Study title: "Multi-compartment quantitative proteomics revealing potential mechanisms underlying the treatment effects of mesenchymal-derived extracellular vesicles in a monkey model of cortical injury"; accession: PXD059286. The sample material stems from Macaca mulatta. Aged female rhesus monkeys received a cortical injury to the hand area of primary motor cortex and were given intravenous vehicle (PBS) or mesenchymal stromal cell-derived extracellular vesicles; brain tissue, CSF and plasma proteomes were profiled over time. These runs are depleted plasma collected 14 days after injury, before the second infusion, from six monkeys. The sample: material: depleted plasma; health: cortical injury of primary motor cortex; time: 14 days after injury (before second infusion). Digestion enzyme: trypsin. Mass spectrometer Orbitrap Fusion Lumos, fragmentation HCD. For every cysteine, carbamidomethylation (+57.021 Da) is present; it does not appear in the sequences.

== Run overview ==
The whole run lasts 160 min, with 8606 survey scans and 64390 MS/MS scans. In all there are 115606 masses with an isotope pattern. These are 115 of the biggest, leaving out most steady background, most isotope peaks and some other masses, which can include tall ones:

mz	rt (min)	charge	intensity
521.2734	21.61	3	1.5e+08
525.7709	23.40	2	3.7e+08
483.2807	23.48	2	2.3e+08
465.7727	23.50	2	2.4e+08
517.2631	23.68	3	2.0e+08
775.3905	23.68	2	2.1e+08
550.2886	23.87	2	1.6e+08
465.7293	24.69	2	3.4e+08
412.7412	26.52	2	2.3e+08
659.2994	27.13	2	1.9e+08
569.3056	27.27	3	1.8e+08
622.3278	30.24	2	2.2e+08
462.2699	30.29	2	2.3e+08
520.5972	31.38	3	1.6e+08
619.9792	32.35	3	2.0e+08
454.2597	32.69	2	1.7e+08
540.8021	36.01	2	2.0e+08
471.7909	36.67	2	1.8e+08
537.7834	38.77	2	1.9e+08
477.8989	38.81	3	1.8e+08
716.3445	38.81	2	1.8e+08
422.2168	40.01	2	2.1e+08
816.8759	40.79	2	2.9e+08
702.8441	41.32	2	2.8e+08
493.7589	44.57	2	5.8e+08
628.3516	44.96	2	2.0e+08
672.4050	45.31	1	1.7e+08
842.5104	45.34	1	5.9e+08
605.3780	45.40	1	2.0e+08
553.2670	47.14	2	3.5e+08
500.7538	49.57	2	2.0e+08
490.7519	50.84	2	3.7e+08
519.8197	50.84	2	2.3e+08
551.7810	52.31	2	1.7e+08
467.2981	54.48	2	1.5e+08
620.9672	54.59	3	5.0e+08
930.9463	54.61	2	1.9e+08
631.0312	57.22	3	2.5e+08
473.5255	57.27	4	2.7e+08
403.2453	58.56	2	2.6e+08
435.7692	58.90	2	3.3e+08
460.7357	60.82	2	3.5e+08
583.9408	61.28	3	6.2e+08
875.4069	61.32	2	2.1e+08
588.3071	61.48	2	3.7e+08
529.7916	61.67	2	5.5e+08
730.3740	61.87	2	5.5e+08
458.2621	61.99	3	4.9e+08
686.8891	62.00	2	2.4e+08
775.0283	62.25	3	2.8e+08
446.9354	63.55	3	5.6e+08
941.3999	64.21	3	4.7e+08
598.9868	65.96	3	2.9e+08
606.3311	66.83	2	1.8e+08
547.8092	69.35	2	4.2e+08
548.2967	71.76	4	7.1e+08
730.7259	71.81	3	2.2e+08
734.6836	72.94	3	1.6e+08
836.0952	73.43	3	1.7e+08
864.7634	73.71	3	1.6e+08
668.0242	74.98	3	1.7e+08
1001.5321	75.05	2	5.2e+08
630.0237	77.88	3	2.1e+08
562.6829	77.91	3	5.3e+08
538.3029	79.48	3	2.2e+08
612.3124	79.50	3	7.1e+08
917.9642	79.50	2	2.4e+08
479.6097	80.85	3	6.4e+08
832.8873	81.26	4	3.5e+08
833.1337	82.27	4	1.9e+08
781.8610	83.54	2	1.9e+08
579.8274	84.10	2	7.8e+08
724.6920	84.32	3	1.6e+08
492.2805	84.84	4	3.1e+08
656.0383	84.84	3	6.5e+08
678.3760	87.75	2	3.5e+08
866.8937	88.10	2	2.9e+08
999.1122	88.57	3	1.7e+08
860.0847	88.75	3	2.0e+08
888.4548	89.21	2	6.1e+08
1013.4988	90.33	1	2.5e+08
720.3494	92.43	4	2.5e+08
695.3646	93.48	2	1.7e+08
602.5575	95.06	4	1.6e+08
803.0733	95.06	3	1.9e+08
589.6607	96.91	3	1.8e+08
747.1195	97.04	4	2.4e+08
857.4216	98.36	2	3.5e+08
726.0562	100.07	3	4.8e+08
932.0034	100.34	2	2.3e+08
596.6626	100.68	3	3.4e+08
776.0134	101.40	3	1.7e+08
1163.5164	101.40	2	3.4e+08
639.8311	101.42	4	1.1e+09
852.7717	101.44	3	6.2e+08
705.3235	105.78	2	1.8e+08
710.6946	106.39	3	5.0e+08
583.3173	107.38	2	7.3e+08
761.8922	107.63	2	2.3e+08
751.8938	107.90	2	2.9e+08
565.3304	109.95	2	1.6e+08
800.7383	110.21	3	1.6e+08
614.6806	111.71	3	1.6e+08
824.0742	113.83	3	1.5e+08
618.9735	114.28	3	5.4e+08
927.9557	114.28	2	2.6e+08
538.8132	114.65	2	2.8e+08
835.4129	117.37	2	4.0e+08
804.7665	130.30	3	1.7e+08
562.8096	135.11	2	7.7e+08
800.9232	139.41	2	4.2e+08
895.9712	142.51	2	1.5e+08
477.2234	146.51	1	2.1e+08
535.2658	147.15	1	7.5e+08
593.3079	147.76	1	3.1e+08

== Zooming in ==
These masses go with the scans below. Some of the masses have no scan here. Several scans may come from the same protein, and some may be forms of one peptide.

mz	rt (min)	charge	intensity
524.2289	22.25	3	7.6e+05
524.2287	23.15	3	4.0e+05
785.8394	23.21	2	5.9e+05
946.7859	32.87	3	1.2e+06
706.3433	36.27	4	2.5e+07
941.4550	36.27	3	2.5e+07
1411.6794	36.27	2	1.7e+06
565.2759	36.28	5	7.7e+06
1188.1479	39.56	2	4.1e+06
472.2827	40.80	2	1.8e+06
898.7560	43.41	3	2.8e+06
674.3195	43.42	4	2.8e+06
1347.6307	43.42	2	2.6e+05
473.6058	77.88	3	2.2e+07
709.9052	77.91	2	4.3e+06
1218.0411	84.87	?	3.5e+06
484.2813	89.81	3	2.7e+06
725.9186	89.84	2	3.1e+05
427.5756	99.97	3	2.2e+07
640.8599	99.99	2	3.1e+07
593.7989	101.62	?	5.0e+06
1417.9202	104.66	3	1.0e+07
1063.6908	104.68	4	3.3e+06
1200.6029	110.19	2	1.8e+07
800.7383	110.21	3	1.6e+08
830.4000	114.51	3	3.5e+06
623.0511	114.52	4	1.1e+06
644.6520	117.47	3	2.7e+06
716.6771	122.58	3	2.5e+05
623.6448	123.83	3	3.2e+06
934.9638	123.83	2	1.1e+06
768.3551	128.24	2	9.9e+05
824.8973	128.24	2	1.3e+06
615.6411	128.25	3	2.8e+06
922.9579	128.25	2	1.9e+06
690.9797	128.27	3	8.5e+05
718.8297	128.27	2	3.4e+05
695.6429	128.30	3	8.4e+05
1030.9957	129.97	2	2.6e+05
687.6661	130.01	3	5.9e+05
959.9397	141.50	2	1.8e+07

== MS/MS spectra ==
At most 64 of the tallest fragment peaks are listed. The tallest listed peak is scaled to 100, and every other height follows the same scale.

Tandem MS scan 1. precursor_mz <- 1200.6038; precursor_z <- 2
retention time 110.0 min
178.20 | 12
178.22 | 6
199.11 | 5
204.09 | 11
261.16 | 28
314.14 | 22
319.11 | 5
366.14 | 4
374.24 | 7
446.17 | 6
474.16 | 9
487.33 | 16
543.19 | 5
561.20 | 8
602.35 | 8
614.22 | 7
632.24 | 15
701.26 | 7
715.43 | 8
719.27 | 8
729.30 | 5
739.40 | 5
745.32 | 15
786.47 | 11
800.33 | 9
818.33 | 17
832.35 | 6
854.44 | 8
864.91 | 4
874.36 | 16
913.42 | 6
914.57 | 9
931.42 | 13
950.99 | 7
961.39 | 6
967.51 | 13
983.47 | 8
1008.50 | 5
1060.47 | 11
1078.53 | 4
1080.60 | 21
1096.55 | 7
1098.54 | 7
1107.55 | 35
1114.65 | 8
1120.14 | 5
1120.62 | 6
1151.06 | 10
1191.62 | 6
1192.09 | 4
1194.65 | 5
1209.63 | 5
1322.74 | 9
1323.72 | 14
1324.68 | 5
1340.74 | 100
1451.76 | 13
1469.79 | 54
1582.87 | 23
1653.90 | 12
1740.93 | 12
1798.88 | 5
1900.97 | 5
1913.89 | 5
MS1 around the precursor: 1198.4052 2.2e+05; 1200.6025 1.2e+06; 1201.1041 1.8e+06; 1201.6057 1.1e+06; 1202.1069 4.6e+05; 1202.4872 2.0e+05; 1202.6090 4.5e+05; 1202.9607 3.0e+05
What each peak is: [(261.16, "y2 +NK"), (374.24, "y3 +I"), (487.33, "y4 +L"), (602.35, "y5 +D"), (715.43, "y6 +L"), (786.47, "y7 +A"), (914.57, "y8 +K"), (1114.65, "y10 +AE"), (1340.74, "y12 +PE"), (1469.79, "y13 +E"), (1582.87, "y14 +I"), (1653.90, "y15 +A"), (1740.93, "y16 +S"), (1900.97, "y17 +C"), (950.99, "y17 2+"), (1008.50, "y18 2+ +D"), (1107.55, "y20 2+ +PT"), (1151.06, "y21 2+ +S"), (818.33, "b8"), (931.42, "b9 +I"), (1060.47, "b10 +E"), (1913.89, "b18"), (1322.74, "y12-H2O"), (1323.72, "y12-NH3"), (1451.76, "y13-H2O"), (1098.54, "y20-H2O 2+"), (800.33, "b8-H2O"), (913.42, "b9-H2O"), (1192.09, "p-NH3 2+"), (199.11, "int PT"), (314.14, "int PTD"), (319.11, "int CSA"), (474.16, "int PTDC"), (561.20, "int PTDCS"), (632.24, "int PTDCSA")]
Plausible peptides:
1. VSPTDCSAIEPEAEKALDLINK, high

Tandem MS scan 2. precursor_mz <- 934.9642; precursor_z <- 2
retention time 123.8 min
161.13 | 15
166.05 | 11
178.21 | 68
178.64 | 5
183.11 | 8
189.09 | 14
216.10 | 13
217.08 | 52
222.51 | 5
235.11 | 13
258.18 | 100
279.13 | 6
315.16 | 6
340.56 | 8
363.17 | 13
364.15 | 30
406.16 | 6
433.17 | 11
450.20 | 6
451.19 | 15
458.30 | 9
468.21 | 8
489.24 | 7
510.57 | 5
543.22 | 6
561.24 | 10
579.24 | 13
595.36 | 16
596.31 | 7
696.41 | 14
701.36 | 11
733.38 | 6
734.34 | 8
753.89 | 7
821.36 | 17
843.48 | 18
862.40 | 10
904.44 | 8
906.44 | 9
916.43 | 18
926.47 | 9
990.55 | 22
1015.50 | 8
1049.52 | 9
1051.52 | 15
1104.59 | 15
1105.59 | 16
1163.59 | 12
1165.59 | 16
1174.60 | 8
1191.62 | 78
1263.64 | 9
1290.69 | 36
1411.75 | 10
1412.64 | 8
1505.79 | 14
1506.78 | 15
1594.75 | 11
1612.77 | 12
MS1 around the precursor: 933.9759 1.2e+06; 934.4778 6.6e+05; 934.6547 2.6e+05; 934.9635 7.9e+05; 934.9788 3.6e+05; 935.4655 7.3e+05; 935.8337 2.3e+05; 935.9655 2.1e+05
What each peak is: [(1290.69, "y11"), (1505.79, "y13 +SQ"), (217.08, "b2 +SE"), (364.15, "b3 +F"), (451.19, "b4 +S"), (579.24, "b5 +Q"), (701.36, "y12-NH3 2+"), (433.17, "b4-H2O"), (561.24, "b5-H2O"), (189.09, "a2"), (363.17, "int FSQ")]
Plausible peptides:
1. SEFSQLSNFFTHSLPK, fairly high

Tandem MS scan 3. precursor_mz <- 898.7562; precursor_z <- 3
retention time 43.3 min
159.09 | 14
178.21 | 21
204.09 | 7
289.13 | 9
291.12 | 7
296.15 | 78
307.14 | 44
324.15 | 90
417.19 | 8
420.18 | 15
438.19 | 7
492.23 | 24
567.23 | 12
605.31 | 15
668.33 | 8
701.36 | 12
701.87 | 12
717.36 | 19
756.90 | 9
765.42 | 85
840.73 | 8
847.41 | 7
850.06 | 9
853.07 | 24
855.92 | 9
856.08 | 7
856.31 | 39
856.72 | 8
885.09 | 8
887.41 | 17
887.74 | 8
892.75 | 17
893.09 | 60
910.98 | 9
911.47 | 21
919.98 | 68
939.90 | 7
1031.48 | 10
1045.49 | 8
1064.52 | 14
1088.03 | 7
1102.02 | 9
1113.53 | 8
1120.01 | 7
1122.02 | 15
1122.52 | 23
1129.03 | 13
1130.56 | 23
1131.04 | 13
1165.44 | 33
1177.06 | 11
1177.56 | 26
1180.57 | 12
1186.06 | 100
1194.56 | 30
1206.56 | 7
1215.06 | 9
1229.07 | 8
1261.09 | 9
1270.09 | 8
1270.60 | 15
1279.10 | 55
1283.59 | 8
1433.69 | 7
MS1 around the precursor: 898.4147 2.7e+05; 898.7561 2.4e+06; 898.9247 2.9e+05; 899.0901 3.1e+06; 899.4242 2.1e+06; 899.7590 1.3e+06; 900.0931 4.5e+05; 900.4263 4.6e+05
What each peak is: [(307.14, "y2 +CK"), (492.23, "y4 +GQ"), (605.31, "y5 +I"), (765.42, "y13 2+"), (919.98, "y16 2+ +PPD"), (1064.52, "y18 2+ +CE"), (1129.03, "y19 2+ +E"), (1186.06, "y20 2+ +N"), (1279.10, "y21 2+ +W"), (853.07, "y21 3+"), (324.15, "b2 +HW"), (438.19, "b3 +N"), (567.23, "b4 +E"), (856.31, "b6 +CE"), (1165.44, "b9 +PPD"), (1045.49, "b17 2+"), (1102.02, "b18 2+ +I"), (1194.56, "b20 2+ +GQ"), (289.13, "y2-H2O"), (417.19, "y3-H2O"), (756.90, "y13-NH3 2+"), (910.98, "y16-H2O 2+"), (911.47, "y16-NH3 2+"), (1177.06, "y20-H2O 2+"), (1177.56, "y20-NH3 2+"), (1270.09, "y21-H2O 2+"), (1270.60, "y21-NH3 2+"), (420.18, "b3-H2O"), (1122.02, "b19-NH3 2+"), (296.15, "a2"), (892.75, "p-H2O 3+"), (893.09, "p-NH3 3+"), (159.09, "immonium W"), (1122.52, "b19-NH3 2+ 13C")]
Plausible peptides:
1. HWNECEPPDSRRPSEIVIGQCK, fairly high

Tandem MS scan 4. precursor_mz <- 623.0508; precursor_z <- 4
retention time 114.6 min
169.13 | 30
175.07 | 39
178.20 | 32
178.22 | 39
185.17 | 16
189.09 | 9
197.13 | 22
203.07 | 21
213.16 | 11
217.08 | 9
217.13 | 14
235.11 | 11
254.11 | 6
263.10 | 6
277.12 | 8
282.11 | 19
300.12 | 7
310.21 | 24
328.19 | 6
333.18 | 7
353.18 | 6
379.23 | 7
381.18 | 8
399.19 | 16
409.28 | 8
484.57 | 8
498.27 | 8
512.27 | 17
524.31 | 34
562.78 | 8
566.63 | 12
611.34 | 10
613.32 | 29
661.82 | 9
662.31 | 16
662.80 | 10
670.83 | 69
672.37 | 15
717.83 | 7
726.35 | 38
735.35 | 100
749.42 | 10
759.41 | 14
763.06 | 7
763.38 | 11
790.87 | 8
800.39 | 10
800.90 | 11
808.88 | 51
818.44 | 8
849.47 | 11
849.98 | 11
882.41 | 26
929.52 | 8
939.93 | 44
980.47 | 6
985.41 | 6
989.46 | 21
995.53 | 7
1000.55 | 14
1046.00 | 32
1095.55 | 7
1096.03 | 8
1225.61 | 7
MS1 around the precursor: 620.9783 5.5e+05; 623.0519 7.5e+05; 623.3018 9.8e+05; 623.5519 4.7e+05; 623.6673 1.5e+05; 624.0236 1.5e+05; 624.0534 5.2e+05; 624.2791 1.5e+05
What each peak is: [(333.18, "y3 +ADK"), (995.53, "y8"), (498.27, "y8 2+"), (562.78, "y9 2+ +E"), (1225.61, "y10 +T"), (613.32, "y10 2+"), (670.83, "y11 2+ +D"), (735.35, "y12 2+ +E"), (808.88, "y13 2+ +F"), (882.41, "y14 2+ +F"), (939.93, "y15 2+ +D"), (989.46, "y16 2+ +V"), (1046.00, "y17 2+ +L"), (1095.55, "y18 2+ +V"), (763.06, "y19 3+ +P"), (203.07, "b2 +DS"), (300.12, "b3 +P"), (399.19, "b4 +V"), (512.27, "b5 +L"), (611.34, "b6 +V"), (661.82, "y11-H2O 2+"), (662.31, "y11-NH3 2+"), (726.35, "y12-H2O 2+"), (980.47, "y16-H2O 2+"), (282.11, "b3-H2O"), (381.18, "b4-H2O"), (175.07, "a2"), (169.13, "int PV-CO"), (185.17, "int VL-CO"), (189.09, "int DT-CO"), (197.13, "int PV"), (213.16, "int VL"), (217.08, "int DT"), (235.11, "int DF-CO"), (263.10, "int DF"), (277.12, "int FE"), (310.21, "int PVL"), (328.19, "int LVD"), (409.28, "int PVLV"), (524.31, "int PVLVD")]
Plausible peptides:
1. DSPVLVDFFEDTESYRKQADK, high

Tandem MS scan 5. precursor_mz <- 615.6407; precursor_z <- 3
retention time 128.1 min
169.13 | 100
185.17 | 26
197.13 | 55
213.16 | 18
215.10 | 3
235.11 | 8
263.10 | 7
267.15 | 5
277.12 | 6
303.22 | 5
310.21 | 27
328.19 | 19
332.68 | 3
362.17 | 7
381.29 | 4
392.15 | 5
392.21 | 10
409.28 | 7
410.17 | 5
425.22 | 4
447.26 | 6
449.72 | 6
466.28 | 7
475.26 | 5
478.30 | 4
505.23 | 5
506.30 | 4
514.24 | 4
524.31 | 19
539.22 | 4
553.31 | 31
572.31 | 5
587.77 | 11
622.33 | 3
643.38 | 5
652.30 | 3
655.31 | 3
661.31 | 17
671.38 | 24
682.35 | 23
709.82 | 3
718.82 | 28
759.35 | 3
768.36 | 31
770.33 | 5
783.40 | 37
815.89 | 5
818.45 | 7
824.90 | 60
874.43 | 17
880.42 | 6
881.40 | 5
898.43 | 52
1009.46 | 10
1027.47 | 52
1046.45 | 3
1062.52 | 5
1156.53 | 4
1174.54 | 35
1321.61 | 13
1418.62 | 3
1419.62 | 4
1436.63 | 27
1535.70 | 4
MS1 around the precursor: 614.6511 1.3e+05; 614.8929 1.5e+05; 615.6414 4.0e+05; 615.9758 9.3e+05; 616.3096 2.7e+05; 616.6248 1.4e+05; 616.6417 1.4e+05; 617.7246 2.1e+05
What each peak is: [(303.22, "y2 +RK"), (466.28, "y3 +Y"), (553.31, "y4 +S"), (682.35, "y5 +E"), (783.40, "y6 +T"), (392.21, "y6 2+"), (898.43, "y7 +D"), (449.72, "y7 2+"), (1027.47, "y8 +E"), (514.24, "y8 2+"), (1174.54, "y9 +F"), (587.77, "y9 2+"), (1321.61, "y10 +F"), (661.31, "y10 2+"), (1436.63, "y11 +D"), (718.82, "y11 2+"), (1535.70, "y12 +V"), (768.36, "y12 2+"), (824.90, "y13 2+ +L"), (874.43, "y14 2+ +V"), (197.13, "b2 +PV"), (310.21, "b3 +L"), (409.28, "b4 +V"), (524.31, "b5 +D"), (671.38, "b6 +F"), (818.45, "b7 +F"), (1062.52, "b9 +ED"), (332.68, "y5-H2O 2+"), (880.42, "y7-H2O"), (881.40, "y7-NH3"), (1009.46, "y8-H2O"), (505.23, "y8-H2O 2+"), (1156.53, "y9-H2O"), (652.30, "y10-H2O 2+"), (1418.62, "y11-H2O"), (1419.62, "y11-NH3"), (709.82, "y11-H2O 2+"), (759.35, "y12-H2O 2+"), (815.89, "y13-H2O 2+"), (506.30, "b5-H2O"), (169.13, "a2"), (381.29, "a4"), (643.38, "a6"), (185.17, "int VL-CO"), (213.16, "int VL"), (215.10, "int VD"), (235.11, "int DF-CO"), (263.10, "int DF"), (277.12, "int FE"), (328.19, "int LVD"), (362.17, "int VDF"), (392.15, "int FED"), (410.17, "int DFF"), (475.26, "int LVDF"), (539.22, "int DFFE")]
Plausible peptides:
1. PVLVDFFEDTESYRK, high

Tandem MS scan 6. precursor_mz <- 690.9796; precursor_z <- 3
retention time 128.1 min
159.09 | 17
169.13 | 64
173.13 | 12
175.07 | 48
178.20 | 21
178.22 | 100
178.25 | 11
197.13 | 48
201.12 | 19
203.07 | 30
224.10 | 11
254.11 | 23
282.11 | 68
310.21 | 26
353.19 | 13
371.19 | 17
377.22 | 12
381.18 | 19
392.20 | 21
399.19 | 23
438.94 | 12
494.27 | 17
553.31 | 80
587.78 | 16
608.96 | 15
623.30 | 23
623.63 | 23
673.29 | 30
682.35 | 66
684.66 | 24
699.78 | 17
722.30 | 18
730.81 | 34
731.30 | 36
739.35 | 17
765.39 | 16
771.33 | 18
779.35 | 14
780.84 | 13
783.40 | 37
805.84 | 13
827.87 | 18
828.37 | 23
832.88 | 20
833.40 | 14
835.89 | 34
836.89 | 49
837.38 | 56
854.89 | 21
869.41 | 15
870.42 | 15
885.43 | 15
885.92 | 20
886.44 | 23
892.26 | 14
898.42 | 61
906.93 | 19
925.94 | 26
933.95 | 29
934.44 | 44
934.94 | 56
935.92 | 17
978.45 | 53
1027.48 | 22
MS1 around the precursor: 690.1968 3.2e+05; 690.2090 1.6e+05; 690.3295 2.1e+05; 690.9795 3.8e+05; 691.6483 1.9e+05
Compared with scan 5, the neutral mass is about 226.02 Da heavier. The two peak together, so the shorter may have broken off the longer in the ion source. The peaks in common include scan 5's y4, y5, y6, y6 2+, y7, y8 and y9 2+.
What each peak is: [(553.31, "y4"), (682.35, "y5 +E"), (783.40, "y6 +T"), (392.20, "y6 2+"), (898.42, "y7 +D"), (1027.48, "y8 +E"), (587.78, "y9 2+ +F"), (730.81, "y11 2+ +D(+23.96)F"), (836.89, "y13 2+ +LV"), (934.94, "y15 2+ +PV"), (623.63, "y15 3+"), (978.45, "y16 2+ +S"), (203.07, "b2 +DS"), (399.19, "b4 +PV"), (765.39, "y6-H2O"), (771.33, "y12-H2O 2+"), (827.87, "y13-H2O 2+"), (828.37, "y13-NH3 2+"), (925.94, "y15-H2O 2+"), (282.11, "b3-H2O"), (381.18, "b4-H2O"), (494.27, "b5-H2O"), (175.07, "a2"), (371.19, "a4"), (169.13, "int PV-CO"), (197.13, "int PV"), (310.21, "int PVL"), (731.30, "y11 2+ 13C"), (837.38, "y13 2+ 13C")]
Plausible peptides:
1. DSPVLVDFFEDTESYRK plus an aluminium ion in place of three protons (+23.958 Da), site not determined, fairly high

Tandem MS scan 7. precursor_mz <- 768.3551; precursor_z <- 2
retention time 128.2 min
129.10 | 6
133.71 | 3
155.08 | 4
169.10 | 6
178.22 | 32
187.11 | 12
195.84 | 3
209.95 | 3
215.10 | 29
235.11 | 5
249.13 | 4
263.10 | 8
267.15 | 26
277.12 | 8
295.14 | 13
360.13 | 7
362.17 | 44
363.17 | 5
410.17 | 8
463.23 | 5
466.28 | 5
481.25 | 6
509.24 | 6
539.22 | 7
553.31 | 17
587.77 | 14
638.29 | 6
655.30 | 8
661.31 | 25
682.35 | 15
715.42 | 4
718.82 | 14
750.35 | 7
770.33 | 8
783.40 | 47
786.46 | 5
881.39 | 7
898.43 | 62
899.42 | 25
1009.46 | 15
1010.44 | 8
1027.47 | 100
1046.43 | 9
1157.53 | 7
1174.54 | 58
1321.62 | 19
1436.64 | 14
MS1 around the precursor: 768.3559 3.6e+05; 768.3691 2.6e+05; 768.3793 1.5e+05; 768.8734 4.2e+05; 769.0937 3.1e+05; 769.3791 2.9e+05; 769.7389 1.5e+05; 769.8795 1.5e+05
Relative to scan 5, the neutral mass is about 309.20 Da lighter. The two peak together, so the shorter may have broken off the longer in the ion source. Shared peaks include scan 5's y7, y8, y9, y9 2+, y10, y10 2+, y11 and y11 2+. Shifted by that mass: that scan's b5 to 215.10 (b2 here), b6 to 362.17 (b3 here), b7 to 509.24 (b4 here).
What each peak is: [(466.28, "y3 +YRK"), (553.31, "y4 +S"), (682.35, "y5 +E"), (783.40, "y6 +T"), (898.43, "y7 +D"), (1027.47, "y8 +E"), (1174.54, "y9 +F"), (587.77, "y9 2+"), (1321.62, "y10 +F"), (661.31, "y10 2+"), (1436.64, "y11 +D"), (718.82, "y11 2+"), (215.10, "b2 +VD"), (362.17, "b3 +F"), (509.24, "b4 +F"), (638.29, "b5 +E"), (129.10, "y1-H2O"), (1009.46, "y8-H2O"), (1010.44, "y8-NH3"), (187.11, "a2"), (481.25, "a4"), (235.11, "int DF-CO"), (249.13, "int FE-CO"), (263.10, "int DF"), (267.15, "int FF-CO"), (277.12, "int FE"), (295.14, "int FF"), (410.17, "int DFF"), (539.22, "int DFFE")]
Plausible peptides:
1. VDFFEDTESYRK, high

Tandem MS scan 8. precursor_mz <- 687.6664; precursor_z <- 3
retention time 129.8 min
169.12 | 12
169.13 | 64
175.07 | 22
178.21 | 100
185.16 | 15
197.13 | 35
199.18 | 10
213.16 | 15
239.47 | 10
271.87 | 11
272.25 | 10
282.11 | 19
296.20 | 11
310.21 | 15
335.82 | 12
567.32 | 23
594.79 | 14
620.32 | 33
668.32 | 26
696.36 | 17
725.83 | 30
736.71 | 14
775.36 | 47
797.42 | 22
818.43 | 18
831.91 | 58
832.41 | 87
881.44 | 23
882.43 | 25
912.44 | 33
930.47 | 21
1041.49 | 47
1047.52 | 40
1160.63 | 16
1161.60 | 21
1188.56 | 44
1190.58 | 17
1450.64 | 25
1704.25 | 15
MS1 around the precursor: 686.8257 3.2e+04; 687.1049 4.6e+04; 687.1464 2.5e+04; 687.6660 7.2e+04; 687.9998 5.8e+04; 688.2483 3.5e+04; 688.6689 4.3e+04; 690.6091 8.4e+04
Compared with scan 6, the neutral mass is about 9.94 Da lighter. Shifted by that mass, divided by the ion's charge: that scan's y11 2+ to 725.83, y13 2+ to 831.91, y15 3+ to 620.32.
What each peak is: [(567.32, "y4"), (696.36, "y5 +E"), (797.42, "y6 +T"), (912.44, "y7 +D"), (1041.49, "y8 +E"), (1188.56, "y9 +F"), (594.79, "y9 2+"), (668.32, "y10 2+ +F"), (1450.64, "y11 +D"), (725.83, "y11 2+"), (775.36, "y12 2+ +V"), (831.91, "y13 2+ +L"), (881.44, "y14 2+ +V"), (620.32, "y15 3+ +P"), (282.11, "b3-H2O"), (175.07, "a2"), (169.13, "int PV-CO"), (185.16, "int VL-CO"), (197.13, "int PV"), (213.16, "int VL"), (310.21, "int PVL"), (832.41, "y13 2+ 13C")]
Plausible peptides:
1. DSPVLVDFFEDTESYR(+14.02)K, fairly high

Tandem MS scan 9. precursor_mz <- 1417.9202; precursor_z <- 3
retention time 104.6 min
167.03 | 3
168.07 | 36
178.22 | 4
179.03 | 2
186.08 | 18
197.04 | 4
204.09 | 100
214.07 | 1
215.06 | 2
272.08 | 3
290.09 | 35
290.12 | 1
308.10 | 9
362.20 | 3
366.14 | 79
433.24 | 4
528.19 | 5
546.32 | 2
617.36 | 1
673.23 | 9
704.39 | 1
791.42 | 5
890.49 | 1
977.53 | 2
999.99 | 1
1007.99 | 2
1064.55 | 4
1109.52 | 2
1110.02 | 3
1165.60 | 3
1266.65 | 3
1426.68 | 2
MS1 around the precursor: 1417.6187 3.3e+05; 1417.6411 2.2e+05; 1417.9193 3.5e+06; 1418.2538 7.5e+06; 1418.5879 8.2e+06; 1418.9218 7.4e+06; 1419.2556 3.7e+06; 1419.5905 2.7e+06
What each peak is: [(362.20, "y3 +NTK"), (433.24, "y4 +A"), (546.32, "y5 +L"), (617.36, "y6 +A"), (704.39, "y7 +S"), (791.42, "y8 +S"), (890.49, "y9 +V"), (977.53, "y10 +S"), (1064.55, "y11 +S"), (1165.60, "y12 +T"), (1266.65, "y13 +T"), (1426.68, "y14 +C"), (168.07, "ox HexNAc-2H2O"), (186.08, "ox HexNAc-H2O"), (204.09, "ox HexNAc"), (290.09, "ox NeuGc-H2O"), (308.10, "ox NeuGc"), (366.14, "ox HexHexNAc"), (528.19, "ox Hex2HexNAc"), (1007.99, "Y0 2+"), (1109.52, "Y1 2+"), (1110.02, "Y1 2+ 13C")]
Plausible peptides:
1. VIDFN(+2236.76)CTTSSVSSALANTK, fairly high

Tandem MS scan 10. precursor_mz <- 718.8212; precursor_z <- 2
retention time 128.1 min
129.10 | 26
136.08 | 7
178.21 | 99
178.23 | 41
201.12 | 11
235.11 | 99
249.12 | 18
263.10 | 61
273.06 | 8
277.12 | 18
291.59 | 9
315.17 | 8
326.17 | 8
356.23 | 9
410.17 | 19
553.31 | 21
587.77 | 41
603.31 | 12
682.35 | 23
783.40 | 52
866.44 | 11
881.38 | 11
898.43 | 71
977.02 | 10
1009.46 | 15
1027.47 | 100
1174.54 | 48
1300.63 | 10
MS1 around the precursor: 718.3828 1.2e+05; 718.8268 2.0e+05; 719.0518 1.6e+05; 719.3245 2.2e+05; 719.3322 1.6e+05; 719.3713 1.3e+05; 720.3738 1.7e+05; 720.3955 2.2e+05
Compared with scan 7, the neutral mass is about 99.07 Da lighter. The two peak together, so the shorter may have broken off the longer in the ion source. Recurring here: that scan's y4, y5, y6, y7, y8, y9 and y9 2+. Moved by the same mass: scan 7's b3 to 263.10 (b2 here), b4 to 410.17 (b3 here).
What each peak is: [(553.31, "y4"), (682.35, "y5 +E"), (783.40, "y6 +T"), (898.43, "y7 +D"), (1027.47, "y8 +E"), (1174.54, "y9 +F"), (587.77, "y9 2+"), (263.10, "b2 +DF"), (410.17, "b3 +F"), (129.10, "y1-H2O"), (1009.46, "y8-H2O"), (235.11, "a2"), (249.12, "int FE-CO"), (277.12, "int FE"), (136.08, "immonium Y")]
Plausible peptides:
1. DFFEDTESYRK, high

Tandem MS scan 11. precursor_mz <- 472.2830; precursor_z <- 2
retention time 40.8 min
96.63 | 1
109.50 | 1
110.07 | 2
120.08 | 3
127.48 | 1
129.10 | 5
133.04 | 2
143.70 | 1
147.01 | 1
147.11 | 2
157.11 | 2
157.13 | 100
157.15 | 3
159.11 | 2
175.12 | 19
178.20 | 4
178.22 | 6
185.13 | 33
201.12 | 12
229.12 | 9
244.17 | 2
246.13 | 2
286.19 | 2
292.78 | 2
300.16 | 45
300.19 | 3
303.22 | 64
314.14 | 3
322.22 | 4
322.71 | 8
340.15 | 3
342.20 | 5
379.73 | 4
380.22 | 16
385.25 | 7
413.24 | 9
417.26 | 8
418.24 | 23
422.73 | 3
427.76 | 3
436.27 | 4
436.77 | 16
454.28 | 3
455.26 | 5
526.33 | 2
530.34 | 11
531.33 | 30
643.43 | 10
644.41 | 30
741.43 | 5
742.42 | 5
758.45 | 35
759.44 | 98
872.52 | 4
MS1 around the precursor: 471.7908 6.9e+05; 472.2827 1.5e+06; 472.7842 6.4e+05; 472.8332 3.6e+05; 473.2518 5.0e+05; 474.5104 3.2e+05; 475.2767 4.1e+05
What each peak is: [(175.12, "y1 +R"), (303.22, "y2 +K"), (418.24, "y3 +N(+0.98)"), (531.33, "y4 +I"), (644.41, "y5 +L"), (322.71, "y5 2+"), (759.44, "y6 +D"), (380.22, "y6 2+"), (872.52, "y7 +L"), (436.77, "y7 2+"), (185.13, "b2 +AL"), (300.16, "b3 +D"), (413.24, "b4 +L"), (526.33, "b5 +I"), (286.19, "y2-NH3"), (741.43, "y6-H2O"), (742.42, "y6-NH3"), (427.76, "y7-H2O 2+"), (157.13, "a2"), (385.25, "a4"), (201.12, "int LD-CO"), (229.12, "int LD"), (342.20, "int LDL")]
Plausible peptides:
1. ALDLIN(+0.98)KR, high

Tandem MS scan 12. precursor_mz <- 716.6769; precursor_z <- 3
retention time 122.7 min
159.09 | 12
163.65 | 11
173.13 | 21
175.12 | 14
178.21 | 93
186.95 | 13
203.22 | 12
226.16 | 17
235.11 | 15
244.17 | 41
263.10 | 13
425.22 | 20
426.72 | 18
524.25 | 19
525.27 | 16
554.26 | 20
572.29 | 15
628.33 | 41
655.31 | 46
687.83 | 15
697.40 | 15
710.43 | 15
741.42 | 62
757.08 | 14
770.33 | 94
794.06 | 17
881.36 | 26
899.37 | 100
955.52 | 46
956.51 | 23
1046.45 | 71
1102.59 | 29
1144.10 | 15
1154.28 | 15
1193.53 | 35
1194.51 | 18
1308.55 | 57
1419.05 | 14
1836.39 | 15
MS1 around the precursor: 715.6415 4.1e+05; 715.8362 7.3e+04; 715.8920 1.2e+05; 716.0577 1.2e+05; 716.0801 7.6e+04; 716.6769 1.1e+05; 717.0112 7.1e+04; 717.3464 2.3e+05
What each peak is: [(175.12, "y1 +R"), (425.22, "y3 +SY"), (554.26, "y4 +E"), (655.31, "y5 +T"), (770.33, "y6 +D"), (899.37, "y7 +E"), (1046.45, "y8 +F"), (1193.53, "y9 +F"), (1308.55, "y10 +D"), (628.33, "b6"), (741.42, "b7 +L"), (955.52, "b9 +VD"), (1102.59, "b10 +F"), (881.36, "y7-H2O"), (235.11, "int DF-CO"), (263.10, "int DF")]
Plausible peptides:
1. TKDSPVLVDFFEDTESYR, high

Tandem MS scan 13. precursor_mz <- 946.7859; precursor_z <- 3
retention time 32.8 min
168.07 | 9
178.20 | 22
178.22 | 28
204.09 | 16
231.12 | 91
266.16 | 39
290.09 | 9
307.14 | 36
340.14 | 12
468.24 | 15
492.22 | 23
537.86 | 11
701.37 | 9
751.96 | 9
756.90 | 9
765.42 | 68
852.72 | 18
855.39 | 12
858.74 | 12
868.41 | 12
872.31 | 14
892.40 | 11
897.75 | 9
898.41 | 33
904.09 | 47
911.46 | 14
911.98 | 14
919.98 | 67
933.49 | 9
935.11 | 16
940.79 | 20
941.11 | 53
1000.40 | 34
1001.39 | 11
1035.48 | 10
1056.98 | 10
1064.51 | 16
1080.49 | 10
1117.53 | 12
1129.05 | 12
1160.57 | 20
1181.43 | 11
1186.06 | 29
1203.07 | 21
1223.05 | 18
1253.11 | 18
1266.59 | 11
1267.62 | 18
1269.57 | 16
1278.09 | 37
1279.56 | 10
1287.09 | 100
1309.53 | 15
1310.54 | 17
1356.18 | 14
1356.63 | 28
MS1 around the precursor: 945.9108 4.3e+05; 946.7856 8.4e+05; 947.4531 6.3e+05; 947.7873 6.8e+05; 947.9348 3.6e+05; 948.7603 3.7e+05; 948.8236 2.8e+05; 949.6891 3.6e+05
What each peak is: [(307.14, "y2 +CK"), (492.22, "y4 +GQ"), (765.42, "y13 2+"), (919.98, "y16 2+ +PPD"), (1064.51, "y18 2+ +CE"), (1129.05, "y19 2+ +E"), (1186.06, "y20 2+ +N"), (1287.09, "y21 2+ +W(+15.99)"), (904.09, "y22 3+ +H"), (266.16, "b2 +KH"), (468.24, "b3 +W(+15.99)"), (1000.40, "b7"), (1309.53, "b10 +PPD"), (1117.53, "b18 2+"), (756.90, "y13-NH3 2+"), (911.46, "y16-NH3 2+"), (1278.09, "y21-H2O 2+"), (940.79, "p-H2O 3+"), (941.11, "p-NH3 3+"), (340.14, "int HW(+15.99)"), (1310.54, "b10 13C")]
Plausible peptides:
1. KHW(+15.99)NECEPPDSRRPSEIVIGQCK, low

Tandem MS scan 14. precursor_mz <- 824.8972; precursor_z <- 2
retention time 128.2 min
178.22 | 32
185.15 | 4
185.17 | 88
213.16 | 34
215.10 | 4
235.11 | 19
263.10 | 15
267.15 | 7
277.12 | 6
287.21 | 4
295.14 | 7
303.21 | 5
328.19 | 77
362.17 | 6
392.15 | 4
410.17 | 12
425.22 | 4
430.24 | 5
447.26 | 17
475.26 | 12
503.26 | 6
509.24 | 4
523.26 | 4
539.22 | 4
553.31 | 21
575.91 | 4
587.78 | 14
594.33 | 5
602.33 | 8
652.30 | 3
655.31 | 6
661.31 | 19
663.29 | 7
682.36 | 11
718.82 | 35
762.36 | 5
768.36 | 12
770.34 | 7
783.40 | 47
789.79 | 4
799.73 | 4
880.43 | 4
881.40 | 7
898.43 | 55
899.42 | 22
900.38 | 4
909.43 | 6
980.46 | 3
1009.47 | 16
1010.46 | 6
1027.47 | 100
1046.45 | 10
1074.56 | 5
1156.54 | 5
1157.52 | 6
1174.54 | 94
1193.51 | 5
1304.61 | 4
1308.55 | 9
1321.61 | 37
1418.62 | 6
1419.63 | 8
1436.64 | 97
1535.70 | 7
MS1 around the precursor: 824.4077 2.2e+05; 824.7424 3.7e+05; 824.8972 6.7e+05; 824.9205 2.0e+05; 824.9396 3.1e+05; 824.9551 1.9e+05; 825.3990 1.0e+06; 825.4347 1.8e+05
Relative to scan 7, this peptide measures about 113.08 Da heavier. The two peak together, so the shorter may have broken off the longer in the ion source. Shared peaks include scan 7's y7, y8, y9, y9 2+, y10, y10 2+, y11 and y11 2+. Shifted by that mass: that scan's b2 to 328.19 (b3 here), b3 to 475.26 (b4 here).
What each peak is: [(303.21, "y2 +RK"), (553.31, "y4 +SY"), (682.36, "y5 +E"), (783.40, "y6 +T"), (898.43, "y7 +D"), (1027.47, "y8 +E"), (1174.54, "y9 +F"), (587.78, "y9 2+"), (1321.61, "y10 +F"), (661.31, "y10 2+"), (1436.64, "y11 +D"), (718.82, "y11 2+"), (1535.70, "y12 +V"), (768.36, "y12 2+"), (213.16, "b2 +LV"), (328.19, "b3 +D"), (475.26, "b4 +F"), (881.40, "y7-NH3"), (1009.47, "y8-H2O"), (1156.54, "y9-H2O"), (1157.52, "y9-NH3"), (652.30, "y10-H2O 2+"), (1418.62, "y11-H2O"), (185.17, "a2"), (447.26, "a4"), (215.10, "int VD"), (235.11, "int DF-CO"), (263.10, "int DF"), (267.15, "int FF-CO"), (277.12, "int FE"), (295.14, "int FF"), (362.17, "int VDF"), (392.15, "int FED"), (410.17, "int DFF"), (509.24, "int VDFF"), (539.22, "int DFFE"), (1419.63, "y11-H2O 13C")]
Plausible peptides:
1. LVDFFEDTESYRK, high

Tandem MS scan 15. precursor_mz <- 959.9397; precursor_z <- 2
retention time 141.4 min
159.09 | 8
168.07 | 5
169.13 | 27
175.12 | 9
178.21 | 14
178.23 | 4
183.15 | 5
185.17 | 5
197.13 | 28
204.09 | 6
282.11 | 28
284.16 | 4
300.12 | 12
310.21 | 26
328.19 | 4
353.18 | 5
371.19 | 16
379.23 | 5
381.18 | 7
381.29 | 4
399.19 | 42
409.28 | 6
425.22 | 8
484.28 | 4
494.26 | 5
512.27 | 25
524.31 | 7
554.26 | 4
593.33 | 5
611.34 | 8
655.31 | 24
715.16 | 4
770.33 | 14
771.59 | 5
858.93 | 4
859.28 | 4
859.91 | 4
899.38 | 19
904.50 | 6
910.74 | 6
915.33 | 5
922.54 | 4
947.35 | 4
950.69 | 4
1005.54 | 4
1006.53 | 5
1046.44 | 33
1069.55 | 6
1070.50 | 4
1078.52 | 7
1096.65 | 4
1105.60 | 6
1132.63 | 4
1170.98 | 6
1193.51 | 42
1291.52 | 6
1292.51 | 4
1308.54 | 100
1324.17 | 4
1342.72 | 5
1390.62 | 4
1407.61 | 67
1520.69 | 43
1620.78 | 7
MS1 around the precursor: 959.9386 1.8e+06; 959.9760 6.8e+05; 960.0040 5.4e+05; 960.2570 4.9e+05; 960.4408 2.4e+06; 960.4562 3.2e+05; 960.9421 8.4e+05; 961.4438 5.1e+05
Relative to scan 12, the neutral mass is about 229.14 Da lighter. Shared peaks include scan 12's y3, y4, y5, y6, y7, y8, y9 and y10. Shifted by that mass: that scan's b6 to 399.19 (b4 here), b7 to 512.27 (b5 here).
What each peak is: [(175.12, "y1 +R"), (425.22, "y3 +SY"), (554.26, "y4 +E"), (655.31, "y5 +T"), (770.33, "y6 +D"), (899.38, "y7 +E"), (1046.44, "y8 +F"), (1193.51, "y9 +F"), (1308.54, "y10 +D"), (1407.61, "y11 +V"), (1520.69, "y12 +L"), (300.12, "b3 +DSP"), (399.19, "b4 +V"), (512.27, "b5 +L"), (611.34, "b6 +V"), (1291.52, "y10-NH3"), (282.11, "b3-H2O"), (381.18, "b4-H2O"), (494.26, "b5-H2O"), (593.33, "b6-H2O"), (371.19, "a4"), (484.28, "a5"), (169.13, "int PV-CO"), (197.13, "int PV"), (284.16, "int SPV"), (310.21, "int PVL"), (328.19, "int LVD"), (409.28, "int PVLV"), (524.31, "int PVLVD")]
Plausible peptides:
1. DSPVLVDFFEDTESYR, high

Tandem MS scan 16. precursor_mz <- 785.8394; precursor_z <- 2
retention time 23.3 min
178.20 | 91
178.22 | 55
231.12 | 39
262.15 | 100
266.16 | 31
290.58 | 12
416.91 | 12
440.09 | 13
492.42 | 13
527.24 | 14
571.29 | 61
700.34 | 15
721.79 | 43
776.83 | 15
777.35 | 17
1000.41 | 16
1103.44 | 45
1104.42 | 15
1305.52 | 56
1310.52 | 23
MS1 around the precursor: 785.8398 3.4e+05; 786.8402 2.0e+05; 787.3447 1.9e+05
What each peak is: [(262.15, "y2 +SR"), (571.29, "y5 +PPD"), (700.34, "y6 +E"), (1103.44, "y9 +NEC"), (1305.52, "y10 +W(+15.99)"), (721.79, "y11 2+ +H"), (266.16, "b2 +KH"), (1000.41, "b7"), (776.83, "p-H2O 2+")]
Plausible peptides:
1. KHW(+15.99)NECEPPDSR, fairly high

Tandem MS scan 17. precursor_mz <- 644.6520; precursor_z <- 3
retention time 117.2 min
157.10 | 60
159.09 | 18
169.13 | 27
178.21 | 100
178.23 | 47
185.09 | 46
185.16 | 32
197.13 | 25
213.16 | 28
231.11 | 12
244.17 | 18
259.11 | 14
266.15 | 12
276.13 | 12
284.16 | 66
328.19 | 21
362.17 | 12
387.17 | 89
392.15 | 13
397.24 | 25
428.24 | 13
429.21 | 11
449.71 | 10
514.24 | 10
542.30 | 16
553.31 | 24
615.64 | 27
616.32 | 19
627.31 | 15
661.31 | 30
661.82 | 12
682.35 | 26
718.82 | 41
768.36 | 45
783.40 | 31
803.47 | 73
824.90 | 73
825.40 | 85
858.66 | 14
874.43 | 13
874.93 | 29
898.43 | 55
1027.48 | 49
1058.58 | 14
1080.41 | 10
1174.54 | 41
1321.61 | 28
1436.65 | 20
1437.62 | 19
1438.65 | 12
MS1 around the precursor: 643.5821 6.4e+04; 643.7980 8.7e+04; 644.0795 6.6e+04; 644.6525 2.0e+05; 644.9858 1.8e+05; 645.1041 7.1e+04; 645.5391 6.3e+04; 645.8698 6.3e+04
Compared with scan 5, this peptide measures about 87.03 Da heavier. The peaks in common include scan 5's y9, y10, y10 2+, y11, y11 2+, y12 2+, y13 2+ and y14 2+. Shifted by that mass: scan 5's b2 to 284.16 (b3 here), b3 to 397.24 (b4 here).
What each peak is: [(553.31, "y4"), (682.35, "y5 +E"), (783.40, "y6 +T"), (898.43, "y7 +D"), (449.71, "y7 2+"), (1027.48, "y8 +E"), (514.24, "y8 2+"), (1174.54, "y9 +F"), (1321.61, "y10 +F"), (661.31, "y10 2+"), (1436.65, "y11 +D"), (718.82, "y11 2+"), (768.36, "y12 2+ +V"), (824.90, "y13 2+ +L"), (874.43, "y14 2+ +V"), (615.64, "y15 3+ +P"), (185.09, "b2 +SP"), (284.16, "b3 +V"), (397.24, "b4 +L"), (266.15, "b3-H2O"), (157.10, "a2"), (169.13, "int PV-CO"), (185.16, "int VL-CO"), (197.13, "int PV"), (213.16, "int VL"), (328.19, "int LVD"), (362.17, "int VDF"), (392.15, "int FED"), (825.40, "y13 2+ 13C")]
Plausible peptides:
1. SPVLVDFFEDTESYRK, high

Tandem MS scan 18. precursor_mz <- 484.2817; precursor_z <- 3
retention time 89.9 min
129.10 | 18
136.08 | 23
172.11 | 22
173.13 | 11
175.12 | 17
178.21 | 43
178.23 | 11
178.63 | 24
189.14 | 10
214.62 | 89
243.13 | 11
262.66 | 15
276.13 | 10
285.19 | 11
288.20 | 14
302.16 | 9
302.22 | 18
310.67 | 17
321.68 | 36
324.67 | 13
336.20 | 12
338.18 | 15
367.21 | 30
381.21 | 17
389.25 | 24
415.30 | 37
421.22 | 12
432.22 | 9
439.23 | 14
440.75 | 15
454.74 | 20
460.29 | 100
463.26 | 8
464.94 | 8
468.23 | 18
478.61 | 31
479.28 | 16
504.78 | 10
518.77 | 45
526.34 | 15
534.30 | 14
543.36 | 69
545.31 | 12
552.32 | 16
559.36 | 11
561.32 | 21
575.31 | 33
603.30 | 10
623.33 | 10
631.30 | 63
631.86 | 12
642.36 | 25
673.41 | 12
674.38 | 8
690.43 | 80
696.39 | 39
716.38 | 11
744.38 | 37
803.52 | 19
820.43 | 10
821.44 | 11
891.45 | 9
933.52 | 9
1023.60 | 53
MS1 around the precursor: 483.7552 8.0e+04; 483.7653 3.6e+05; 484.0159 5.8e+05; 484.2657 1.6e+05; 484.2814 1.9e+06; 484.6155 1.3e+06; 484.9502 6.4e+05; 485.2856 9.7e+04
What each peak is: [(189.14, "y1 +R(+14.02)"), (302.22, "y2 +L"), (415.30, "y3 +L"), (543.36, "y4 +Q"), (690.43, "y5 +F"), (803.52, "y6 +L"), (1023.60, "y8 +GY"), (214.62, "b3 2+ +RRD"), (243.13, "b4 2+ +G"), (324.67, "b5 2+ +Y"), (381.21, "b6 2+ +L"), (454.74, "b7 2+ +F"), (518.77, "b8 2+ +Q"), (575.31, "b9 2+ +L"), (631.86, "b10 2+ +L"), (172.11, "y1-NH3"), (285.19, "y2-NH3"), (526.34, "y4-NH3"), (673.41, "y5-NH3"), (468.23, "b4-NH3"), (631.30, "b5-NH3"), (744.38, "b6-NH3"), (891.45, "b7-NH3"), (478.61, "p-NH3 3+"), (276.13, "int FQ"), (136.08, "immonium Y")]
Plausible peptides:
1. RRDGYLFQLLR(+14.02), fairly high

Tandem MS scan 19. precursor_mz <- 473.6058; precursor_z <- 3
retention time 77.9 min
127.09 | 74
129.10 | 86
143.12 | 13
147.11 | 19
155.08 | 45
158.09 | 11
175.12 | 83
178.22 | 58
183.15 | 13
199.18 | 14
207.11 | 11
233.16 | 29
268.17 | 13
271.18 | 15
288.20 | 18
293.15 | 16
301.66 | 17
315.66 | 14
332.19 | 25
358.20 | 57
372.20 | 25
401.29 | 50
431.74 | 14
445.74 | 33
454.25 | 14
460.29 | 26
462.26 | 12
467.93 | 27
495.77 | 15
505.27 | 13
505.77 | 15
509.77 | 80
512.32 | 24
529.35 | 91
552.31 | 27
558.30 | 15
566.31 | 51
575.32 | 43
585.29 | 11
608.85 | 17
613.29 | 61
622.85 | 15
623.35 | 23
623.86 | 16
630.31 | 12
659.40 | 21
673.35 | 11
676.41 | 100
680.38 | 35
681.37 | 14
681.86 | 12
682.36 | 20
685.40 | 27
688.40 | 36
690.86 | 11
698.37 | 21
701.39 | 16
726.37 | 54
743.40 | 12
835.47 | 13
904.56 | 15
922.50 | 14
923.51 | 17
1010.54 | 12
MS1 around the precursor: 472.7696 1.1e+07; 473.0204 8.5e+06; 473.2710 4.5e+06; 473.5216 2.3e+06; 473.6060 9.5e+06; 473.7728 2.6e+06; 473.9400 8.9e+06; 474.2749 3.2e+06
What each peak is: [(175.12, "y1 +R"), (288.20, "y2 +L"), (401.29, "y3 +L"), (529.35, "y4 +Q"), (676.41, "y5 +F"), (630.31, "b5"), (315.66, "b5 2+"), (743.40, "b6 +L"), (372.20, "b6 2+"), (445.74, "b7 2+ +F"), (509.77, "b8 2+ +Q"), (566.31, "b9 2+ +L"), (622.85, "b10 2+ +L"), (158.09, "y1-NH3"), (271.18, "y2-NH3"), (512.32, "y4-NH3"), (613.29, "b5-NH3"), (726.37, "b6-NH3"), (467.93, "p-NH3 3+"), (623.35, "b10 2+ 13C")]
Plausible peptides:
1. RRD(-18.01)GYLFQLLR, fairly high

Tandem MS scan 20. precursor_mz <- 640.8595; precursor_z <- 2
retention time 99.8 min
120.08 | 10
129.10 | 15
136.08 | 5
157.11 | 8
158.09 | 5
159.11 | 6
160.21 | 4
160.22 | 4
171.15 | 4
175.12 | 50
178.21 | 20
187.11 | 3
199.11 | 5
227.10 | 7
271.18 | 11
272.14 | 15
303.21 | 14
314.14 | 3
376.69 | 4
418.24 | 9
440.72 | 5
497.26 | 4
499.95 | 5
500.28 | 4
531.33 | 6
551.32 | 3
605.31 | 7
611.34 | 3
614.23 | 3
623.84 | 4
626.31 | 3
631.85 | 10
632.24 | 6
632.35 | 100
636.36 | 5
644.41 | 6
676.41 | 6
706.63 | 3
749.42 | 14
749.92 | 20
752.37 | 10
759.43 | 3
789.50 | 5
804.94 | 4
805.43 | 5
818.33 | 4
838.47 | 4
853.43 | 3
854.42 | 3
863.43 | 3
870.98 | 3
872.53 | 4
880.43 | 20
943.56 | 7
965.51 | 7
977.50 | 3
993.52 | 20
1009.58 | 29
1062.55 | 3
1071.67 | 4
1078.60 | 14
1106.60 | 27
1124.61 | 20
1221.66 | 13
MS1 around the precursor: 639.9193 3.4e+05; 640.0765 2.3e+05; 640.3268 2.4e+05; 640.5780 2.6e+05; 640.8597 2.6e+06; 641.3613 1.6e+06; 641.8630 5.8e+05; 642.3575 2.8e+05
Relative to scan 19, the neutral mass is about 138.09 Da lighter. The peaks in common include scan 19's y1 and y5. Shifted by that mass, divided by the ion's charge: that scan's b6 to 605.31 (b5 here), b7 2+ to 376.69 (b6 2+ here), b8 2+ to 440.72 (b7 2+ here), b9 2+ to 497.26 (b8 2+ here).
What each peak is: [(175.12, "y1 +R"), (676.41, "y5"), (789.50, "y6 +L"), (1009.58, "y8 +GY"), (1124.61, "y9 +D"), (272.14, "b2 +RD"), (605.31, "b5 +GYL"), (752.37, "b6 +F"), (376.69, "b6 2+"), (880.43, "b7 +Q"), (440.72, "b7 2+"), (993.52, "b8 +L"), (497.26, "b8 2+"), (1106.60, "b9 +L"), (157.11, "y1-H2O"), (158.09, "y1-NH3"), (271.18, "y2-NH3"), (1078.60, "a9"), (631.85, "p-H2O 2+"), (632.35, "p-NH3 2+"), (120.08, "immonium F"), (136.08, "immonium Y")]
Plausible peptides:
1. RDGYLFQLLR, high

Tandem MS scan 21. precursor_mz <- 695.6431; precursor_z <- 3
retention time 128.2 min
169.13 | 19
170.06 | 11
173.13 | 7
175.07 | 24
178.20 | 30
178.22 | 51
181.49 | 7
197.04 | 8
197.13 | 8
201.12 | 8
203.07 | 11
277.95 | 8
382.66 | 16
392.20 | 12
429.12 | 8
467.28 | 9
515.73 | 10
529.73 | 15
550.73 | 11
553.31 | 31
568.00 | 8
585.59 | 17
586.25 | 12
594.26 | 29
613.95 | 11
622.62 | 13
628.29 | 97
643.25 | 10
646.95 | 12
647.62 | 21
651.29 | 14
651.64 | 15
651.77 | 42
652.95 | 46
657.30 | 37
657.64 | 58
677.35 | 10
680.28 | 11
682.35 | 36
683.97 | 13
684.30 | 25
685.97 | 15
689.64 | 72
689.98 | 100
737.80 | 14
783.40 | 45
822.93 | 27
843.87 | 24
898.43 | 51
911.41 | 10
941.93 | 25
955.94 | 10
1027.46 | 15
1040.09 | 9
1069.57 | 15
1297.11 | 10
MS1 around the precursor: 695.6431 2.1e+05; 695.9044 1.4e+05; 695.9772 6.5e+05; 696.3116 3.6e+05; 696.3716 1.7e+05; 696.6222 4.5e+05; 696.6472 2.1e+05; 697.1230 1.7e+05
Relative to scan 6, this peptide measures about 13.99 Da heavier. Shared peaks include that scan's b2, y4, y5, y6, y6 2+, y7 and y8. Moved by the same mass, divided by the ion's charge: that scan's y11 2+ to 737.80, y13 2+ to 843.87, y15 2+ to 941.93, y15 3+ to 628.29.
What each peak is: [(553.31, "y4"), (682.35, "y5 +E"), (783.40, "y6 +T"), (392.20, "y6 2+"), (898.43, "y7 +D"), (1027.46, "y8 +E"), (737.80, "y11 2+ +D(+37.95)FF"), (843.87, "y13 2+ +LV"), (941.93, "y15 2+ +PV"), (628.29, "y15 3+"), (657.30, "y16 3+ +S"), (203.07, "b2 +DS"), (175.07, "a2"), (689.64, "p-H2O 3+"), (689.98, "p-NH3 3+"), (657.64, "y16 3+ 13C")]
Plausible peptides:
1. DSPVLVDFFEDTESYRK and a calcium ion in place of two protons (+37.947 Da), position not fixed by the fragments, fairly high

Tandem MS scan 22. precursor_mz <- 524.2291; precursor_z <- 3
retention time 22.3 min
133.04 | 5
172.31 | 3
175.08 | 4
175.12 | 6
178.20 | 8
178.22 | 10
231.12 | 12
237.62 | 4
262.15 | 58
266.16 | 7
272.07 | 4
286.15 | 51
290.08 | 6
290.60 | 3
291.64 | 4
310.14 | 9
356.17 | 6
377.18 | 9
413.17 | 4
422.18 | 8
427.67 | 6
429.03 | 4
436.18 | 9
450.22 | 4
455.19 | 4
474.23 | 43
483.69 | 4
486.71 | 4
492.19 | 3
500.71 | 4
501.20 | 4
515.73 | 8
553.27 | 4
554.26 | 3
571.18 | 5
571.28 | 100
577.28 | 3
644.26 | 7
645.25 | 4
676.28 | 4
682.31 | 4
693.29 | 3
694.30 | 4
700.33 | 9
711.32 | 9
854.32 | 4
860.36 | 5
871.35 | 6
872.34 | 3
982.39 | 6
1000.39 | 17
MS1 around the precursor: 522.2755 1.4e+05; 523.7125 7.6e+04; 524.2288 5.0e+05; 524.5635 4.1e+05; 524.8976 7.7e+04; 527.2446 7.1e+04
The same neutral mass as scan 16, at another charge. Recurring here: scan 16's b2, b7, y2, y5 and y6.
What each peak is: [(175.12, "y1 +R"), (262.15, "y2 +S"), (377.18, "y3 +D"), (474.23, "y4 +P"), (237.62, "y4 2+"), (571.28, "y5 +P"), (286.15, "y5 2+"), (700.33, "y6 +E"), (860.36, "y7 +C"), (266.16, "b2 +KH"), (291.64, "b4 2+ +W(+15.99)N"), (711.32, "b5 +E"), (356.17, "b5 2+"), (871.35, "b6 +C"), (436.18, "b6 2+"), (1000.39, "b7 +E"), (500.71, "b7 2+"), (553.27, "y5-H2O"), (644.26, "y10-H2O 2+"), (450.22, "b3-H2O"), (694.30, "b5-NH3"), (854.32, "b6-NH3"), (427.67, "b6-NH3 2+"), (982.39, "b7-H2O"), (492.19, "b7-NH3 2+"), (272.07, "int EC-H2O"), (290.08, "int EC"), (310.14, "int PPD"), (133.04, "immonium C(cam)")]
Plausible peptides:
1. KHW(+15.99)NECEPPDSR, medium

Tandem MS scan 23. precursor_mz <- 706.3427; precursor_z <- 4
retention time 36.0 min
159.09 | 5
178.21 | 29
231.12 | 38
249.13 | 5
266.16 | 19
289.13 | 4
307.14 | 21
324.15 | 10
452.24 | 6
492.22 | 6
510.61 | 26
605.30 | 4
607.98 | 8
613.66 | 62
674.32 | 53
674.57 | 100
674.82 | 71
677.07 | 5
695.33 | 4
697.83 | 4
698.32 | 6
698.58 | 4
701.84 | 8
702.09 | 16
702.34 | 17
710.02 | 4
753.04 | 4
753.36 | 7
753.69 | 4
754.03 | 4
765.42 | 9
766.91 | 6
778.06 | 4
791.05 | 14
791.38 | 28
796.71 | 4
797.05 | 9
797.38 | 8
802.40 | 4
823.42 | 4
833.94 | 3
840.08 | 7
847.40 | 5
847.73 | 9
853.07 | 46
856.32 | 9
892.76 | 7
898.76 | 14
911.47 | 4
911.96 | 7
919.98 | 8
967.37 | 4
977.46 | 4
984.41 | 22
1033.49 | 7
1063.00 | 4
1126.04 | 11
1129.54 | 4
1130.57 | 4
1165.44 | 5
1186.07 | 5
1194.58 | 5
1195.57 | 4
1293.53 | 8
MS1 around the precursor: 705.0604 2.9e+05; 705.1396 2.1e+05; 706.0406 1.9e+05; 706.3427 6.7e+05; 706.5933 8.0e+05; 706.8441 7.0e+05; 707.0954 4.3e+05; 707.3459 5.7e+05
Relative to scan 3, this peptide measures about 128.09 Da heavier. Recurring here: scan 3's y2, y4, y5, y13 2+, y16 2+, y20 2+ and y21 3+. Moved by the same mass: that scan's b2 to 452.24 (b3 here), b4 to 695.33 (b5 here), b6 to 984.41 (b7 here), b9 to 1293.53 (b10 here).
What each peak is: [(307.14, "y2 +CK"), (492.22, "y4 +GQ"), (605.30, "y5 +I"), (765.42, "y13 2+"), (510.61, "y13 3+"), (919.98, "y16 2+ +PPD"), (613.66, "y16 3+"), (710.02, "y18 3+ +CE"), (753.04, "y19 3+ +E"), (1186.07, "y20 2+ +N"), (791.05, "y20 3+"), (853.07, "y21 3+ +W"), (898.76, "y22 3+ +H"), (674.32, "y22 4+"), (266.16, "b2 +KH"), (452.24, "b3 +W"), (695.33, "b5 +NE"), (984.41, "b7 +CE"), (1293.53, "b10 +PPD"), (1194.58, "b20 2+"), (796.71, "b20 3+"), (892.76, "b22 3+ +QC"), (289.13, "y2-H2O"), (911.47, "y16-NH3 2+"), (249.13, "b2-NH3"), (967.37, "b7-NH3"), (701.84, "p-H2O 4+"), (702.09, "p-NH3 4+"), (324.15, "int HW"), (159.09, "immonium W"), (674.57, "y22 4+ 13C"), (674.82, "y22 4+ 13C2"), (702.34, "p-NH3 4+ 13C"), (791.38, "y20 3+ 13C"), (797.05, "b20 3+ 13C"), (911.96, "y16-NH3 2+ 13C")]
Plausible peptides:
1. KHWNECEPPDSRRPSEIVIGQCK, high

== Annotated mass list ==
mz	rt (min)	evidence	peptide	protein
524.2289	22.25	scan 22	KHW(+15.99)NECEPPDSR (uncertain)	Histidine-rich glycoprotein (G7MJ28), if the peptide is right
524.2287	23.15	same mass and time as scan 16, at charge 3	KHW(+15.99)NECEPPDSR	Histidine-rich glycoprotein (G7MJ28)
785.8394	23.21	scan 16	KHW(+15.99)NECEPPDSR	Histidine-rich glycoprotein (G7MJ28)
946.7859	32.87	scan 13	KHW(+15.99)NECEPPDSRRPSEIVIGQCK (only a guess)	Histidine-rich glycoprotein (G7MJ28), if the peptide is right
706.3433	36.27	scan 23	KHWNECEPPDSRRPSEIVIGQCK	Histidine-rich glycoprotein (G7MJ28)
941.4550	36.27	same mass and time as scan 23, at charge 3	KHWNECEPPDSRRPSEIVIGQCK	Histidine-rich glycoprotein (G7MJ28)
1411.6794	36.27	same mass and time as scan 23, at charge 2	KHWNECEPPDSRRPSEIVIGQCK	Histidine-rich glycoprotein (G7MJ28)
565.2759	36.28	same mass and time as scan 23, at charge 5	KHWNECEPPDSRRPSEIVIGQCK	Histidine-rich glycoprotein (G7MJ28)
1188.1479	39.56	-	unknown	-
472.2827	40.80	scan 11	ALDLIN(+0.98)KR	Histidine-rich glycoprotein (G7MJ28)
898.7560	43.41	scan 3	HWNECEPPDSRRPSEIVIGQCK	Histidine-rich glycoprotein (G7MJ28)
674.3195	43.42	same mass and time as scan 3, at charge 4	HWNECEPPDSRRPSEIVIGQCK	Histidine-rich glycoprotein (G7MJ28)
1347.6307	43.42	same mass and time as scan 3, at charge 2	HWNECEPPDSRRPSEIVIGQCK	Histidine-rich glycoprotein (G7MJ28)
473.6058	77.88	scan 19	RRD(-18.01)GYLFQLLR	Histidine-rich glycoprotein (G7MJ28)
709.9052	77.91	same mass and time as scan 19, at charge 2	RRD(-18.01)GYLFQLLR	Histidine-rich glycoprotein (G7MJ28)
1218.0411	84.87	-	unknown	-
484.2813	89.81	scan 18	RRDGYLFQLLR(+14.02)	Histidine-rich glycoprotein (G7MJ28)
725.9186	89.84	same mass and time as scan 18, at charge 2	RRDGYLFQLLR(+14.02)	Histidine-rich glycoprotein (G7MJ28)
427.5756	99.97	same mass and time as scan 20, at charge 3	RDGYLFQLLR	Histidine-rich glycoprotein (G7MJ28)
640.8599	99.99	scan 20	RDGYLFQLLR	Histidine-rich glycoprotein (G7MJ28)
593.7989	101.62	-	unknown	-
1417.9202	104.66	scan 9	VIDFN(+2236.76)CTTSSVSSALANTK	a variant or close relative of Histidine-rich glycoprotein (G7MJ28)
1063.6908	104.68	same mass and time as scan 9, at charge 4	VIDFN(+2236.76)CTTSSVSSALANTK	a variant or close relative of Histidine-rich glycoprotein (G7MJ28)
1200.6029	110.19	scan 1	VSPTDCSAIEPEAEKALDLINK	Histidine-rich glycoprotein (G7MJ28)
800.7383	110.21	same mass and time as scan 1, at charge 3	VSPTDCSAIEPEAEKALDLINK	Histidine-rich glycoprotein (G7MJ28)
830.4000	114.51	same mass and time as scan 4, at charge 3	DSPVLVDFFEDTESYRKQADK	Histidine-rich glycoprotein (G7MJ28)
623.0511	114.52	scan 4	DSPVLVDFFEDTESYRKQADK	Histidine-rich glycoprotein (G7MJ28)
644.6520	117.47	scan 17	SPVLVDFFEDTESYRK	Histidine-rich glycoprotein (G7MJ28)
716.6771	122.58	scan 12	TKDSPVLVDFFEDTESYR	Histidine-rich glycoprotein (G7MJ28)
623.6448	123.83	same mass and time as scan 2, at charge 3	SEFSQLSNFFTHSLPK	a variant or close relative of Histidine-rich glycoprotein (G7MJ28)
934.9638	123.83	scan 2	SEFSQLSNFFTHSLPK	a variant or close relative of Histidine-rich glycoprotein (G7MJ28)
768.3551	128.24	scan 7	VDFFEDTESYRK	Histidine-rich glycoprotein (G7MJ28)
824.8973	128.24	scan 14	LVDFFEDTESYRK	Histidine-rich glycoprotein (G7MJ28)
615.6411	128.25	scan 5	PVLVDFFEDTESYRK	Histidine-rich glycoprotein (G7MJ28)
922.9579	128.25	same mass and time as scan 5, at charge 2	PVLVDFFEDTESYRK	Histidine-rich glycoprotein (G7MJ28)
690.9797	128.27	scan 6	DSPVLVDFFEDTESYRK and an aluminium ion in place of three protons (+23.958 Da), position not fixed by the fragments	Histidine-rich glycoprotein (G7MJ28)
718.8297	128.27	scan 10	DFFEDTESYRK	Histidine-rich glycoprotein (G7MJ28)
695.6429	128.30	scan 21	DSPVLVDFFEDTESYRK with a calcium ion in place of two protons (+37.947 Da); the site is not settled	Histidine-rich glycoprotein (G7MJ28)
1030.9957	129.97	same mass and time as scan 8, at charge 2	DSPVLVDFFEDTESYR(+14.02)K	Histidine-rich glycoprotein (G7MJ28)
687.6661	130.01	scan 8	DSPVLVDFFEDTESYR(+14.02)K	Histidine-rich glycoprotein (G7MJ28)
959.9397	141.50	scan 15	DSPVLVDFFEDTESYR	Histidine-rich glycoprotein (G7MJ28)

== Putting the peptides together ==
- Scans 1, 2, 3, 4, 5, 6, 7, 8, 9, 10, 11, 12, 14, 15, 16, 17, 18, 19, 20, 21 and 23: 18 peptides of Histidine-rich glycoprotein (EGK_11809, G7MJ28) or of its close relatives. Scans 13 and 22 may belong here too.